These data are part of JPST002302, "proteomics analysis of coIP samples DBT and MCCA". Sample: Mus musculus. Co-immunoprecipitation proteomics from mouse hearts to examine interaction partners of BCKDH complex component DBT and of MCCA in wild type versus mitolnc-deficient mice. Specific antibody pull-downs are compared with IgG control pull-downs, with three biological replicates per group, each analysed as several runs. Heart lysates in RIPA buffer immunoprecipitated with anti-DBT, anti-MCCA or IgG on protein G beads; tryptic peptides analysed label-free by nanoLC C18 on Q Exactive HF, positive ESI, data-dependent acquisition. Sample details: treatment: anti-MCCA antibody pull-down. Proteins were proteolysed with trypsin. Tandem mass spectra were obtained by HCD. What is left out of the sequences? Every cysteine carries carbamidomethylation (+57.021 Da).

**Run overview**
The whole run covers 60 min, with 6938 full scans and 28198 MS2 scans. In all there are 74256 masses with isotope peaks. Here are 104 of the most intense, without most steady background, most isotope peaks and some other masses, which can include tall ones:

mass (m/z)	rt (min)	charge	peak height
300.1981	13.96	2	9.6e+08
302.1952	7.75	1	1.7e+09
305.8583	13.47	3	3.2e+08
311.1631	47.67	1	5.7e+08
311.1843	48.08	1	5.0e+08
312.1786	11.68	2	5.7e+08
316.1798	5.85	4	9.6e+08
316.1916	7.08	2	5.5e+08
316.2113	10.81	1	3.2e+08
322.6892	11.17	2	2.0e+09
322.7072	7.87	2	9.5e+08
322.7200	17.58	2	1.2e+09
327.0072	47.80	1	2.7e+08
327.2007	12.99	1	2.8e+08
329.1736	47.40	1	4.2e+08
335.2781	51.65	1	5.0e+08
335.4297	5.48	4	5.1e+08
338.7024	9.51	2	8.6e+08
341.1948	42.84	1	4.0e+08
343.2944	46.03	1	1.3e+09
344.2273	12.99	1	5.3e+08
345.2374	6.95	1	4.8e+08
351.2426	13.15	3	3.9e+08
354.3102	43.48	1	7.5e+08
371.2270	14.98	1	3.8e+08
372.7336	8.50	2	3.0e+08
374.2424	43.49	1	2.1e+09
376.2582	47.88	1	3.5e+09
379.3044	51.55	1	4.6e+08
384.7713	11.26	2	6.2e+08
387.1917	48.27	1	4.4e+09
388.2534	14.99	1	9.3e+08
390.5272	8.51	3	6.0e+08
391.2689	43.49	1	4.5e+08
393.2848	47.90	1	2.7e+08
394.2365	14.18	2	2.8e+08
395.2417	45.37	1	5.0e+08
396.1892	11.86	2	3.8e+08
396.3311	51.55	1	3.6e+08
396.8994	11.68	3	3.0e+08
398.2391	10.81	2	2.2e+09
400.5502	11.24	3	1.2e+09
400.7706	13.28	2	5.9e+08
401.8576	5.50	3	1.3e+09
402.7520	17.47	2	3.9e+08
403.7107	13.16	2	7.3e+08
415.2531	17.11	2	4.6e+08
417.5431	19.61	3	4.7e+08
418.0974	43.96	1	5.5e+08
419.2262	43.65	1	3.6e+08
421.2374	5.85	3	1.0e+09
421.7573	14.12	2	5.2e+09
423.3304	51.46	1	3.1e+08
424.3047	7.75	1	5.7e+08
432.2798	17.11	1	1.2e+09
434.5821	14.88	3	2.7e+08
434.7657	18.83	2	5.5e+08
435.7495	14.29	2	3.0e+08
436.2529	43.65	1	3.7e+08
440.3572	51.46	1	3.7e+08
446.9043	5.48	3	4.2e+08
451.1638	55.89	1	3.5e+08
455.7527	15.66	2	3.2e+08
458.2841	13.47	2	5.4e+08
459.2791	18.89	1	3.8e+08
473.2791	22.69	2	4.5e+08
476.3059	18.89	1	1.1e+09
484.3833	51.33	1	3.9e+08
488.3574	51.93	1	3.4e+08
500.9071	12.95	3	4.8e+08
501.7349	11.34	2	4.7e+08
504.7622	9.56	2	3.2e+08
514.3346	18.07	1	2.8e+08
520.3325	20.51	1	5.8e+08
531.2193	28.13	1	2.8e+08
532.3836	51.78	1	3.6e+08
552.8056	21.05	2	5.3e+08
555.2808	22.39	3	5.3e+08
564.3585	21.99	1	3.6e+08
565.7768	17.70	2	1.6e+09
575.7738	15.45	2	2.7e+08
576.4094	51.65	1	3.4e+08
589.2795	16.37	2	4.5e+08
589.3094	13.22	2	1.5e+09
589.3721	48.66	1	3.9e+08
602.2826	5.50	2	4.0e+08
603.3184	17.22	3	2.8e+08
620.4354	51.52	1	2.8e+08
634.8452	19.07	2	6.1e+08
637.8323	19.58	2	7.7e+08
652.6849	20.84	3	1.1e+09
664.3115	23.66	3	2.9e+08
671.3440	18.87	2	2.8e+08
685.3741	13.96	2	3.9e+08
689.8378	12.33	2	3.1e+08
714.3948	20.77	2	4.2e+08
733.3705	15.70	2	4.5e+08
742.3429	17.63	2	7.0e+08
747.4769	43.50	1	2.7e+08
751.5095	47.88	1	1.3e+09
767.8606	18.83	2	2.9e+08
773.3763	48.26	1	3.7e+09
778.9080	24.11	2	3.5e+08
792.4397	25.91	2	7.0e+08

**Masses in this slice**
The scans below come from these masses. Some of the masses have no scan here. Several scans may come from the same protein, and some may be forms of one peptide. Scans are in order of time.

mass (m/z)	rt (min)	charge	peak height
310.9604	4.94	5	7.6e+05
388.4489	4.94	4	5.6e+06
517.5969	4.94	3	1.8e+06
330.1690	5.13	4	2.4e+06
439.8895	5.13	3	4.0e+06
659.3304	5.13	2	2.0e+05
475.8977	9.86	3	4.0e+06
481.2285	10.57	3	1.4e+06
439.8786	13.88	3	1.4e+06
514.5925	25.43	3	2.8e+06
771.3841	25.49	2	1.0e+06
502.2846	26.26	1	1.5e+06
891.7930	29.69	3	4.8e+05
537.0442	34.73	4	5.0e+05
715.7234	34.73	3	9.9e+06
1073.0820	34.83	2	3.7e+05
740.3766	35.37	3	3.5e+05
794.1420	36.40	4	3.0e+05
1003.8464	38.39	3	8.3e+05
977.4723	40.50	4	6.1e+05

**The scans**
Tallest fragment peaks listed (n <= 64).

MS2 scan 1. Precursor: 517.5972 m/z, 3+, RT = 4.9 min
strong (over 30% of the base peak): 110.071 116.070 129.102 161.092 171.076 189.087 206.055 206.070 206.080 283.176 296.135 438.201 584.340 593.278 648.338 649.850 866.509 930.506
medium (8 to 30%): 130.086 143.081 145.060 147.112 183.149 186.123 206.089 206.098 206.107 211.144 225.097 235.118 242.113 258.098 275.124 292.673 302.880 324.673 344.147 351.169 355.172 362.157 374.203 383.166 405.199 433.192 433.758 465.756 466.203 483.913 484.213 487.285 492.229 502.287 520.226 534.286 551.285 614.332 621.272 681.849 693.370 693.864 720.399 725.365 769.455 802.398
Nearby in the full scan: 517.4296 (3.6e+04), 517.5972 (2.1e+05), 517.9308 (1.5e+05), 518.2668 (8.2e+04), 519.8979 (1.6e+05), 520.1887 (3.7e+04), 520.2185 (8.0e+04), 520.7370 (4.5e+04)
Ions assigned:
| m/z | ion |
|---|---|
| 147.112 | y1 +K |
| 351.169 | y3 +GM(+15.99) |
| 438.201 | y4 +S |
| 551.285 | y5 +L |
| 648.338 | y6 +P |
| 324.673 | y6^2 |
| 930.506 | y9 +PGK |
| 465.756 | y9^2 |
| 534.286 | y10^2 +H |
| 681.849 | y13^2 +ASH |
| 725.365 | y14^2 +S |
| 483.913 | y14^3 |
| 189.087 | b2 +TS |
| 484.213 | b5 +ASH |
| 621.272 | b6 +H |
| 129.102 | y1-18 |
| 130.086 | y1-17 |
| 374.203 | y4-64 |
| 487.285 | y5-64 |
| 584.340 | y6-64 |
| 292.673 | y6-64^2 |
| 769.455 | y8-64 |
| 866.509 | y9-64 |
| 433.758 | y9-64^2 |
| 502.287 | y10-64^2 |
| 649.850 | y13-64^2 |
| 693.370 | y14-64^2 |
| 171.076 | b2-18 |
| 242.113 | b3-18 |
| 466.203 | b5-18 |
| 161.092 | a2 |
| 593.278 | a6 |
| 283.176 | int PGK |
| 296.135 | int ASH |
| 344.147 | int SHH-18 |
| 362.157 | int SHH |
| 383.166 | int SASH |
| 433.192 | int ASHH |
| 110.071 | Imm-H |
Suggested sequence: TSASHHPGKPLSGM(+15.99)K 0.99
From: Ubiquinone biosynthesis O-methyltransferase, mitochondrial (Coq3, Q8BMS4)

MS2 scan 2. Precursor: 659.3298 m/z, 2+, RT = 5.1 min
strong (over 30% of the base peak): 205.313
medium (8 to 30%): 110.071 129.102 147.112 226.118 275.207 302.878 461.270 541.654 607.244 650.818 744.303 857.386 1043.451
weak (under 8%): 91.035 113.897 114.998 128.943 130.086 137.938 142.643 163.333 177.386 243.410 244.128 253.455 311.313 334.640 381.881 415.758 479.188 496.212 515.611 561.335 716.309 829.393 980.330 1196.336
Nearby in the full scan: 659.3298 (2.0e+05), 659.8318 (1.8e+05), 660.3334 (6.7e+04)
Ions assigned:
| m/z | ion |
|---|---|
| 147.112 | y1 +K |
| 275.207 | y2 +K |
| 461.270 | y4 +AD |
| 479.188 | b4 |
| 607.244 | b5 +Q |
| 744.303 | b6 +H |
| 857.386 | b7 +L |
| 1043.451 | b9 +AD |
| 129.102 | y1-18 |
| 130.086 | y1-17 |
| 716.309 | a6 |
| 829.393 | a7 |
| 650.818 | prec-17^2 |
| 496.212 | int ETHQ |
| 110.071 | Imm-H |
Suggested sequence: (-17.03)-QETHQHLADKK 0.99
From: Small ribosomal subunit protein uS5m (Mrps5, Q99N87)

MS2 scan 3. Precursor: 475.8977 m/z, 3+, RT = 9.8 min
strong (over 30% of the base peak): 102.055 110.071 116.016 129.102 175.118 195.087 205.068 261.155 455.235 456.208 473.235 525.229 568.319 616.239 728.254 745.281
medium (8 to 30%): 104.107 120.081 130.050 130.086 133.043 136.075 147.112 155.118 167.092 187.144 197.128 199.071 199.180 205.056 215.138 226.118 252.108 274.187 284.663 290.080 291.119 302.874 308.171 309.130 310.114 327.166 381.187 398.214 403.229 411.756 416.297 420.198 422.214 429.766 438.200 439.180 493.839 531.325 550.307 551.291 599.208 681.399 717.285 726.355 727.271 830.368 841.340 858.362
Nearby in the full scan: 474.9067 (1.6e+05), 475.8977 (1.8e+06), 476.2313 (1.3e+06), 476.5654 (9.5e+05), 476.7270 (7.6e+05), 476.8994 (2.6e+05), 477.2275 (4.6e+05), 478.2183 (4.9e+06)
Ions assigned:
| m/z | ion |
|---|---|
| 147.112 | y1 +K |
| 261.155 | y2 +N |
| 398.214 | y3 +H |
| 455.235 | y4 +G |
| 568.319 | y5 +L |
| 284.663 | y5^2 |
| 681.399 | y6 +L |
| 155.118 | b1 +(+26.02)-K |
| 327.166 | b3 +GD |
| 456.208 | b4 +E |
| 616.239 | b5 +C |
| 745.281 | b6 +E |
| 858.362 | b7 +L |
| 129.102 | y1-18 |
| 130.086 | y1-17 |
| 381.187 | y3-17 |
| 551.291 | y5-17 |
| 438.200 | b4-18 |
| 439.180 | b4-17 |
| 599.208 | b5-17 |
| 727.271 | b6-18 |
| 728.254 | b6-17 |
| 841.340 | b7-17 |
| 717.285 | a6 |
| 830.368 | a7 |
| 167.092 | int GH-28 |
| 195.087 | int GH |
| 252.108 | int HN |
| 290.080 | int EC |
| 308.171 | int LGH |
| 309.130 | int GHN |
| 422.214 | int LGHN |
| 102.055 | Imm-E |
| 110.071 | Imm-H |
| 133.043 | Imm-C(cam) |
Suggested sequence: (+26.02)-KGDECELLGHNK 0.90
From: Elongation factor Tu, mitochondrial (Tufm, Q8BFR5)

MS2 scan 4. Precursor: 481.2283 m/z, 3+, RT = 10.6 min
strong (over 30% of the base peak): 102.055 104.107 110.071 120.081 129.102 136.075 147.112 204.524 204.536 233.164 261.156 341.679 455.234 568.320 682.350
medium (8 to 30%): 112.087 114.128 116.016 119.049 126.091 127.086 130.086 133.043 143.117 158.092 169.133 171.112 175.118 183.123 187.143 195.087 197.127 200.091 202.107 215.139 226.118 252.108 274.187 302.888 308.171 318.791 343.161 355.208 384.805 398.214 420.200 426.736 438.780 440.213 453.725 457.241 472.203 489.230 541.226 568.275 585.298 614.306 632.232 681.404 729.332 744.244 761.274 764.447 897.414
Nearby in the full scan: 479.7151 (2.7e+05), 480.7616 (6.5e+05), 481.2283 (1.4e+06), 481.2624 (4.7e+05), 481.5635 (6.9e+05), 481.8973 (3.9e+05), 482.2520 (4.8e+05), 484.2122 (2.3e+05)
Against scan 3, the neutral mass is about 15.99 Da heavier. Recurring here: that scan's y1, y2, y3, y4, y5 and y6. Moved by the same mass: scan 3's b1 to 171.112, b3 to 343.161, b4 to 472.203, b5 to 632.232, b6 to 761.274.
Ions assigned:
| m/z | ion |
|---|---|
| 147.112 | y1 +K |
| 261.156 | y2 +N |
| 398.214 | y3 +H |
| 455.234 | y4 +G |
| 568.320 | y5 +L |
| 681.404 | y6 +L |
| 171.112 | b1 +(+42.01)-K |
| 343.161 | b3 +GD |
| 472.203 | b4 +E |
| 632.232 | b5 +C |
| 761.274 | b6 +E |
| 129.102 | y1-18 |
| 130.086 | y1-17 |
| 744.244 | b6-17 |
| 143.117 | a1 |
| 308.171 | int LGH |
| 102.055 | Imm-E |
| 110.071 | Imm-H |
| 133.043 | Imm-C(cam) |
Suggested sequence: (+42.01)-KGDECELLGHNK 0.85
From: Elongation factor Tu, mitochondrial (Tufm, Q8BFR5)

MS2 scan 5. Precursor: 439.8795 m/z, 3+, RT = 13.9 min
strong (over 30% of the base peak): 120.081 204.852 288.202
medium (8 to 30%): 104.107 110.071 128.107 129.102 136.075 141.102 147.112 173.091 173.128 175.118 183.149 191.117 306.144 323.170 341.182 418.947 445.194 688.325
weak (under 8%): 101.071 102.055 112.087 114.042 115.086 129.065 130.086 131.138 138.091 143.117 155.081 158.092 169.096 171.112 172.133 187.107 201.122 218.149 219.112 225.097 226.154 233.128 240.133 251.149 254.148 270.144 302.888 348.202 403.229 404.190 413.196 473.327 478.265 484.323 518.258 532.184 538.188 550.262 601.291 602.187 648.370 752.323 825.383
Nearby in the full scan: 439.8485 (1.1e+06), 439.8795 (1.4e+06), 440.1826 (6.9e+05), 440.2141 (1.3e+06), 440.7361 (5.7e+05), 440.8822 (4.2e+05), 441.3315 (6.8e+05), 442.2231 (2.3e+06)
Ions assigned:
| m/z | ion |
|---|---|
| 175.118 | y1 +R |
| 288.202 | y2 +L |
| 403.229 | y3 +D |
| 518.258 | y4 +N(+0.98) |
| 752.323 | y6 +SM(+15.99) |
| 445.194 | y7^2 +H |
| 550.262 | y9^2 +PL |
| 219.112 | b2 +FA |
| 158.092 | y1-17 |
| 601.291 | y5-64 |
| 688.325 | y6-64 |
| 825.383 | y7-64 |
| 413.196 | y7-64^2 |
| 191.117 | a2 |
| 348.202 | int PLH |
| 110.071 | Imm-H |
| 112.087 | Imm-R-17 |
| 120.081 | Imm-F |
Suggested sequence: FAPLHSM(+15.99)N(+0.98)DLR 0.99
From: Ubiquinone biosynthesis O-methyltransferase, mitochondrial (Coq3, Q8BMS4)

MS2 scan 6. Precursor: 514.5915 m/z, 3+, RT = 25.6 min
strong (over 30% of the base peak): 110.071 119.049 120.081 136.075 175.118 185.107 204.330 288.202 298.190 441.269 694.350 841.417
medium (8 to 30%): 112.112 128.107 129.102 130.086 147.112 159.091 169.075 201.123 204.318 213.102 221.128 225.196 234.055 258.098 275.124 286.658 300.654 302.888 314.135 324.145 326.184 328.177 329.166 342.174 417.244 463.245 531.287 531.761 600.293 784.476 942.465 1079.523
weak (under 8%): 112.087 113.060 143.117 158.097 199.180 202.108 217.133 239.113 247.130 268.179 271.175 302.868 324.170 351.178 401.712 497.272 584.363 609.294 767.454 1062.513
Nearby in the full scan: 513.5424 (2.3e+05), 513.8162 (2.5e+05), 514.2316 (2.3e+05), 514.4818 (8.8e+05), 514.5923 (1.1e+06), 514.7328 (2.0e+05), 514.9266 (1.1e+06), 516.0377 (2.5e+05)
Ions assigned:
| m/z | ion |
|---|---|
| 175.118 | y1 +R |
| 288.202 | y2 +L |
| 417.244 | y3 +E |
| 531.287 | y4 +N |
| 694.350 | y5 +Y |
| 841.417 | y6 +F |
| 942.465 | y7 +T |
| 1079.523 | y8 +H |
| 600.293 | b4 |
| 271.175 | y2-17 |
| 239.113 | int HT |
| 110.071 | Imm-H |
| 112.087 | Imm-R-17 |
| 120.081 | Imm-F |
| 136.075 | Imm-Y |
| 159.091 | Imm-W |
Suggested sequence: IWYHTFYNELR 0.99
From: Beta-actin-like protein 2 (Actbl2, Q8BFZ3)

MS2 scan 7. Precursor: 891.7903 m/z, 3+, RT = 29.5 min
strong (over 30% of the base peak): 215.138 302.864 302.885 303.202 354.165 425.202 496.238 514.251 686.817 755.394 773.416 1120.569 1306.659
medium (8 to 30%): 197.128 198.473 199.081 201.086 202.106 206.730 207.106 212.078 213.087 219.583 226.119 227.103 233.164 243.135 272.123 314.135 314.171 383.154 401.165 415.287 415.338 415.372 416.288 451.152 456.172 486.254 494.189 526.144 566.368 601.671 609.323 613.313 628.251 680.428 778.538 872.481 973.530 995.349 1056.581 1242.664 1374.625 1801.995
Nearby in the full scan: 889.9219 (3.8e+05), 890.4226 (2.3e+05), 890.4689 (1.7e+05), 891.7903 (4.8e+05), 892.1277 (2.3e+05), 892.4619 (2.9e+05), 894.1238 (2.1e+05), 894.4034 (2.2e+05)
Ions assigned:
| m/z | ion |
|---|---|
| 303.202 | y3 +GVK |
| 416.288 | y4 +I |
| 773.416 | y7 +NNE |
| 872.481 | y8 +V |
| 973.530 | y9 +T |
| 1120.569 | y10 +M(+15.99) |
| 1306.659 | y12 +SV |
| 243.135 | b2 +EL |
| 514.251 | b5 +EAA |
| 755.394 | b7 +IQ |
| 1242.664 | y12-64 |
| 354.165 | b3-18 |
| 425.202 | b4-18 |
| 496.238 | b5-18 |
| 609.323 | b6-18 |
| 215.138 | a2 |
| 486.254 | a5 |
| 272.123 | int EAA |
| 314.135 | int PDT |
| 314.171 | int LEA |
| 401.165 | int PDTS |
Suggested sequence: ELEAAIQPDTSLVSVM(+15.99)TVNNEIGVK 0.90
From: Cysteine desulfurase (Nfs1, Q9Z1J3)

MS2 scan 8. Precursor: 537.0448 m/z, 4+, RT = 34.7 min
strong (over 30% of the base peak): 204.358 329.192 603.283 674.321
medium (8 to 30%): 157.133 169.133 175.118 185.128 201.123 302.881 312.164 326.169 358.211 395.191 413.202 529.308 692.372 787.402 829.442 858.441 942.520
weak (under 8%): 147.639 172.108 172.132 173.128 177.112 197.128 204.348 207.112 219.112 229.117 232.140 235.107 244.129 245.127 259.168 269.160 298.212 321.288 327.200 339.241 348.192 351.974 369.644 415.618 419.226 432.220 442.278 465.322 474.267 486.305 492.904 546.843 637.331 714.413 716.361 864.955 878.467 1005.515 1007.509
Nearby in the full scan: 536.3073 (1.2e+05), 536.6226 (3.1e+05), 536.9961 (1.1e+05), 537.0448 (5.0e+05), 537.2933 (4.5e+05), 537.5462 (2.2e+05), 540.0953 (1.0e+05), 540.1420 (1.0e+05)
Ions assigned:
| m/z | ion |
|---|---|
| 175.118 | y1 +R |
| 232.140 | y2 +G |
| 329.192 | y3 +P |
| 442.278 | y4 +I |
| 529.308 | y5 +S |
| 692.372 | y6 +Y |
| 878.467 | y8 +SV |
| 1007.509 | y9 +E |
| 229.117 | b2 +DL |
| 716.361 | b6 |
| 829.442 | b7 +L |
| 942.520 | b8 +L |
| 312.164 | y3-17 |
| 201.123 | a2 |
| 326.169 | int PVE |
| 358.211 | int PFL |
| 413.202 | int PVES |
| 486.305 | int KPFL |
Suggested sequence: DLDKPFLLPVESVYSIPGR 0.99
From: Elongation factor Tu, mitochondrial (Tufm, Q8BFR5)

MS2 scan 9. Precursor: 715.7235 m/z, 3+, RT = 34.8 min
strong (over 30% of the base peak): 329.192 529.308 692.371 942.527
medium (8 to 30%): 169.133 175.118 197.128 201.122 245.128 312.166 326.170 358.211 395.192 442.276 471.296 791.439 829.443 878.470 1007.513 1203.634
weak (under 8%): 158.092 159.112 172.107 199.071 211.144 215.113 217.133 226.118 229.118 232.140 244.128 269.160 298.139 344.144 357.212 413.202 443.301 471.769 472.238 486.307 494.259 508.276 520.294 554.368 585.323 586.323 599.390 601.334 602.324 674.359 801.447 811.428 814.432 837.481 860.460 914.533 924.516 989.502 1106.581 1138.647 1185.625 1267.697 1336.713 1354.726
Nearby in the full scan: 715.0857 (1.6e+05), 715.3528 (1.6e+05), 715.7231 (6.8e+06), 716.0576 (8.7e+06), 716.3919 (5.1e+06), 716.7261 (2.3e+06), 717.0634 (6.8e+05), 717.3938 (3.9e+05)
The same neutral mass as scan 8, in a different charge state and at about the same time. Shared peaks include that scan's y1, y2, y3, y4, y5, y6, y8 and y9.
Ions assigned:
| m/z | ion |
|---|---|
| 175.118 | y1 +R |
| 232.140 | y2 +G |
| 329.192 | y3 +P |
| 442.276 | y4 +I |
| 529.308 | y5 +S |
| 692.371 | y6 +Y |
| 791.439 | y7 +V |
| 878.470 | y8 +S |
| 1007.513 | y9 +E |
| 1106.581 | y10 +V |
| 1203.634 | y11 +P |
| 602.324 | y11^2 |
| 229.118 | b2 +DL |
| 344.144 | b3 +D |
| 472.238 | b4 +K |
| 829.443 | b7 +PFL |
| 942.527 | b8 +L |
| 471.769 | b8^2 |
| 520.294 | b9^2 +P |
| 1138.647 | b10 +V |
| 1267.697 | b11 +E |
| 1354.726 | b12 +S |
| 158.092 | y1-17 |
| 215.113 | y2-17 |
| 312.166 | y3-17 |
| 674.359 | y6-18 |
| 860.460 | y8-18 |
| 989.502 | y9-18 |
| 1185.625 | y11-18 |
| 811.428 | b7-18 |
| 924.516 | b8-18 |
| 1336.713 | b12-18 |
| 201.122 | a2 |
| 801.447 | a7 |
| 914.533 | a8 |
| 169.133 | int PV-28 |
| 197.128 | int PV |
| 211.144 | int LP |
| 217.133 | int PF-28 |
| 244.128 | int DK |
| 245.128 | int PF |
| 326.170 | int PVE |
| 357.212 | int LDK |
| 358.211 | int PFL |
| 413.202 | int PVES |
| 471.296 | int PFLL |
| 486.307 | int KPFL |
Suggested sequence: DLDKPFLLPVESVYSIPGR 0.99
From: Elongation factor Tu, mitochondrial (Tufm, Q8BFR5)

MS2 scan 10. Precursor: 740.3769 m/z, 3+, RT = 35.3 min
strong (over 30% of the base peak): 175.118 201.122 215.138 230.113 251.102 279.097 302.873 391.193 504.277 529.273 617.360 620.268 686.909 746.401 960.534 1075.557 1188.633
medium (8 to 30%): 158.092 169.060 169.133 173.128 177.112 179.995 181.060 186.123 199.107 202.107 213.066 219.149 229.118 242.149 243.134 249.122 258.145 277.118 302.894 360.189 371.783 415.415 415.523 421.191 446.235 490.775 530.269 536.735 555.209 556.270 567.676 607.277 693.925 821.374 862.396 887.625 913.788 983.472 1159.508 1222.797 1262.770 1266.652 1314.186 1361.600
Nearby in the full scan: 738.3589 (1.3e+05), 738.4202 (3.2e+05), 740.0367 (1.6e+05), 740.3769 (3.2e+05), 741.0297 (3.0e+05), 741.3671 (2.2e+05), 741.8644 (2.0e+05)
Ions assigned: nothing assigned
Suggested sequence: no confident match

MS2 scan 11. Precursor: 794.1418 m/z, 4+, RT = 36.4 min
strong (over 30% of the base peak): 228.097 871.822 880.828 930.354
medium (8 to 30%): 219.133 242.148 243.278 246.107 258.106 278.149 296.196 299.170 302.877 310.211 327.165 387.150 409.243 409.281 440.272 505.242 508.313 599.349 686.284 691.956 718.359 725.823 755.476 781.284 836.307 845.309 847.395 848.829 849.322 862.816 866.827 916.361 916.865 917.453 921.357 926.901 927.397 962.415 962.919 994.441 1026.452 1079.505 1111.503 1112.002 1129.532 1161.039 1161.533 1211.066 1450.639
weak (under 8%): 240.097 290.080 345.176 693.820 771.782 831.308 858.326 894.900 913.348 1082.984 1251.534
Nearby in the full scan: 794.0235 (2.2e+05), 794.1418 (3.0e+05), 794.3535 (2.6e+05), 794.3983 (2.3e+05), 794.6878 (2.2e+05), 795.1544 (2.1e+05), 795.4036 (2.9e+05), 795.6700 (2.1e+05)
Ions assigned:
| m/z | ion |
|---|---|
| 440.272 | y3 +HKR |
| 278.149 | y4^2 +D |
| 718.359 | y5 +Y |
| 847.395 | y6 +E |
| 994.441 | y7 +M(+15.99) |
| 1251.534 | y9 +QE |
| 1450.639 | y11 +AQ |
| 725.823 | y11^2 |
| 926.901 | y14^2 +CEL |
| 962.415 | y15^2 +A |
| 1026.452 | y17^2 +GA |
| 1082.984 | y18^2 +L |
| 1111.503 | y19^2 +G |
| 1161.039 | y20^2 +V |
| 246.107 | b3 +SGT |
| 345.176 | b4 +V |
| 693.820 | y11-64^2 |
| 894.900 | y14-64^2 |
| 1079.505 | y19-64^2 |
| 228.097 | b3-18 |
| 327.165 | b4-18 |
| 242.148 | int LGA |
| 299.170 | int GLGA |
| 310.211 | int PLV |
| 409.243 | int PTPL |
| 409.281 | int PLVV |
| 508.313 | int PTPLV |
| 927.397 | y14^2 iso1 |
| 962.919 | y15^2 iso1 |
| 1112.002 | y19^2 iso1 |
| 1161.533 | y20^2 iso1 |
Suggested sequence: SGTVPTPLVVGLGAACELAQQEM(+15.99)EYDHKR picked at isotope +1 0.99
From: Cysteine desulfurase (Nfs1, Q9Z1J3)

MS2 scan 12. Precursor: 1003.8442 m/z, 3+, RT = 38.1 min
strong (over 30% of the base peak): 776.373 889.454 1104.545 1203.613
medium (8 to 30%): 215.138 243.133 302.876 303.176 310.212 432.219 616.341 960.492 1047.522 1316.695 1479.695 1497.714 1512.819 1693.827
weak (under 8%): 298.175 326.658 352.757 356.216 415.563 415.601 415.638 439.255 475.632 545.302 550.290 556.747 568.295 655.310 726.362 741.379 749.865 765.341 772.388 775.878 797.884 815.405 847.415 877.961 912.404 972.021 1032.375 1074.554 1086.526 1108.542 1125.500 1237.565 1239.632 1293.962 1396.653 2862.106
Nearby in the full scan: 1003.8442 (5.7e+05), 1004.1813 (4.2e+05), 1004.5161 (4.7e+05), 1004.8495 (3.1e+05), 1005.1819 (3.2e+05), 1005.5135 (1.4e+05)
Ions assigned:
| m/z | ion |
|---|---|
| 303.176 | y2 +QR |
| 432.219 | y3 +E |
| 545.302 | y4 +L |
| 616.341 | y5 +A |
| 776.373 | y6 +C |
| 889.454 | y7 +L |
| 960.492 | y8 +A |
| 1047.522 | y9 +S |
| 1104.545 | y10 +G |
| 1203.613 | y11 +V |
| 1316.695 | y12 +I |
| 1512.819 | y14 +PV |
| 243.133 | b2 +EL |
| 356.216 | b3 +L |
| 1396.653 | b12 |
| 1497.714 | b13 +T |
| 797.884 | b14^2 +P |
| 1693.827 | b15 +V |
| 847.415 | b15^2 |
| 1086.526 | y10-18 |
| 439.255 | b4-18 |
| 568.295 | b5-18 |
| 772.388 | b7-18 |
| 1479.695 | b13-18 |
| 215.138 | a2 |
| 298.175 | int TPV |
| 310.212 | int PVI |
Suggested sequence: ELLTEFGYKGEETPVIVGSALCALEQR 0.99
From: Elongation factor Tu, mitochondrial (Tufm, Q8BFR5)

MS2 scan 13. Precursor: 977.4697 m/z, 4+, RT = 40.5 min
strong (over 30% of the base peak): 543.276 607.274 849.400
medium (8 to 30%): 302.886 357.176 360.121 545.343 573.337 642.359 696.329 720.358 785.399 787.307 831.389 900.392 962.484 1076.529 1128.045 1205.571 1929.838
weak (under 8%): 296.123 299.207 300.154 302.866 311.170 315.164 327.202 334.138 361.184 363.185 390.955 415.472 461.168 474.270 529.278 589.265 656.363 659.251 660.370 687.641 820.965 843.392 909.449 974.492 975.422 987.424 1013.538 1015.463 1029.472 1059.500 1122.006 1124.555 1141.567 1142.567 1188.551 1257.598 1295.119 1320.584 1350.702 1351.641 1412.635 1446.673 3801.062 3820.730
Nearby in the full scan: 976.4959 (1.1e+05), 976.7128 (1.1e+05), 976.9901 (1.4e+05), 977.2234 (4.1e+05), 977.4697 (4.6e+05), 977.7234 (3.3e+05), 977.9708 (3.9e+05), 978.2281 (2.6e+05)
Ions assigned:
| m/z | ion |
|---|---|
| 363.185 | y3 +DTK |
| 607.274 | y5 +PM(+15.99) |
| 720.358 | y6 +L |
| 849.400 | y7 +E |
| 962.484 | y8 +I |
| 1076.529 | y9 +N |
| 1205.571 | y10 +E |
| 573.337 | b6 |
| 660.370 | b7 +S |
| 1446.673 | b14 |
| 1128.045 | b21^2 |
| 543.276 | y5-64 |
| 589.265 | y5-18 |
| 656.363 | y6-64 |
| 785.399 | y7-64 |
| 831.389 | y7-18 |
| 1059.500 | y9-17 |
| 1141.567 | y10-64 |
| 1188.551 | y10-17 |
| 642.359 | b7-18 |
| 545.343 | a6 |
| 300.154 | int GEI |
| 315.164 | int GGLS |
| 327.202 | int VGGL |
| 334.138 | int FGE |
| 357.176 | int IEN |
| 360.121 | int PM(+15.99)D |
| 361.184 | int FVGG |
| 461.168 | int PM(+15.99)DT |
| 659.251 | int PDTSEE |
| 1142.567 | y10-64 iso1 |
Suggested sequence: VFVGGLSPDTSEEQIKEYFGAFGEIENIELPM(+15.99)DTK picked at isotope +1 0.70; or VFVGGLSPDTSEEQ(+0.98)IKEYFGAFGEIENIELPM(+15.99)DTK 0.05
Either deamidation, or the instrument picked a heavier isotope.
From: Heterogeneous nuclear ribonucleoprotein D-like (Hnrnpdl, Q9Z130), if the peptide is right

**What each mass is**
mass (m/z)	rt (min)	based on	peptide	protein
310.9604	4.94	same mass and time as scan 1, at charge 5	TSASHHPGKPLSGM(+15.99)K	Coq3
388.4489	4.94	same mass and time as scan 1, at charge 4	TSASHHPGKPLSGM(+15.99)K	Coq3
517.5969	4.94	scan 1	TSASHHPGKPLSGM(+15.99)K	Coq3
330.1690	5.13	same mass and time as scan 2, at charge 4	(-17.03)-QETHQHLADKK	Mrps5
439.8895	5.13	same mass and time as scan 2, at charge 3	(-17.03)-QETHQHLADKK	Mrps5
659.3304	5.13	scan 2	(-17.03)-QETHQHLADKK	Mrps5
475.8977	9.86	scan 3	(+26.02)-KGDECELLGHNK	Tufm
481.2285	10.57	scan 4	(+42.01)-KGDECELLGHNK	Tufm
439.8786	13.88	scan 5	FAPLHSM(+15.99)N(+0.98)DLR	Coq3
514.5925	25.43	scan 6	IWYHTFYNELR	Actbl2
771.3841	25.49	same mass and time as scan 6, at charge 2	IWYHTFYNELR	Actbl2
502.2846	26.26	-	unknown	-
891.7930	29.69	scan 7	ELEAAIQPDTSLVSVM(+15.99)TVNNEIGVK	Nfs1
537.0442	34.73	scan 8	DLDKPFLLPVESVYSIPGR	Tufm
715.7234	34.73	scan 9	DLDKPFLLPVESVYSIPGR	Tufm
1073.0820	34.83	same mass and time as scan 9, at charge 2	DLDKPFLLPVESVYSIPGR	Tufm
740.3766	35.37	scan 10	unknown	-
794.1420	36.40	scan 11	SGTVPTPLVVGLGAACELAQQEM(+15.99)EYDHKR picked at isotope +1	Nfs1
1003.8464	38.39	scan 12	ELLTEFGYKGEETPVIVGSALCALEQR	Tufm
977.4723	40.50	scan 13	VFVGGLSPDTSEEQIKEYFGAFGEIENIELPM(+15.99)DTK picked at isotope +1 (uncertain)	Hnrnpdl, if the peptide is right

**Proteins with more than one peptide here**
- Scans 1 and 5: 2 peptides of Ubiquinone biosynthesis O-methyltransferase, mitochondrial (Coq3, Q8BMS4). These scans cover residues 115-125 and 136-150 of its 370 residues.
- Scans 3, 4, 8, 9 and 12: 3 peptides of Elongation factor Tu, mitochondrial (Tufm, Q8BFR5). These scans cover residues 201-227, 253-271 and 286-297 of its 452 residues.
- Scans 7 and 11: 2 peptides of Cysteine desulfurase (Nfs1, Q9Z1J3). These scans cover residues 190-214 and 295-323 of its 459 residues.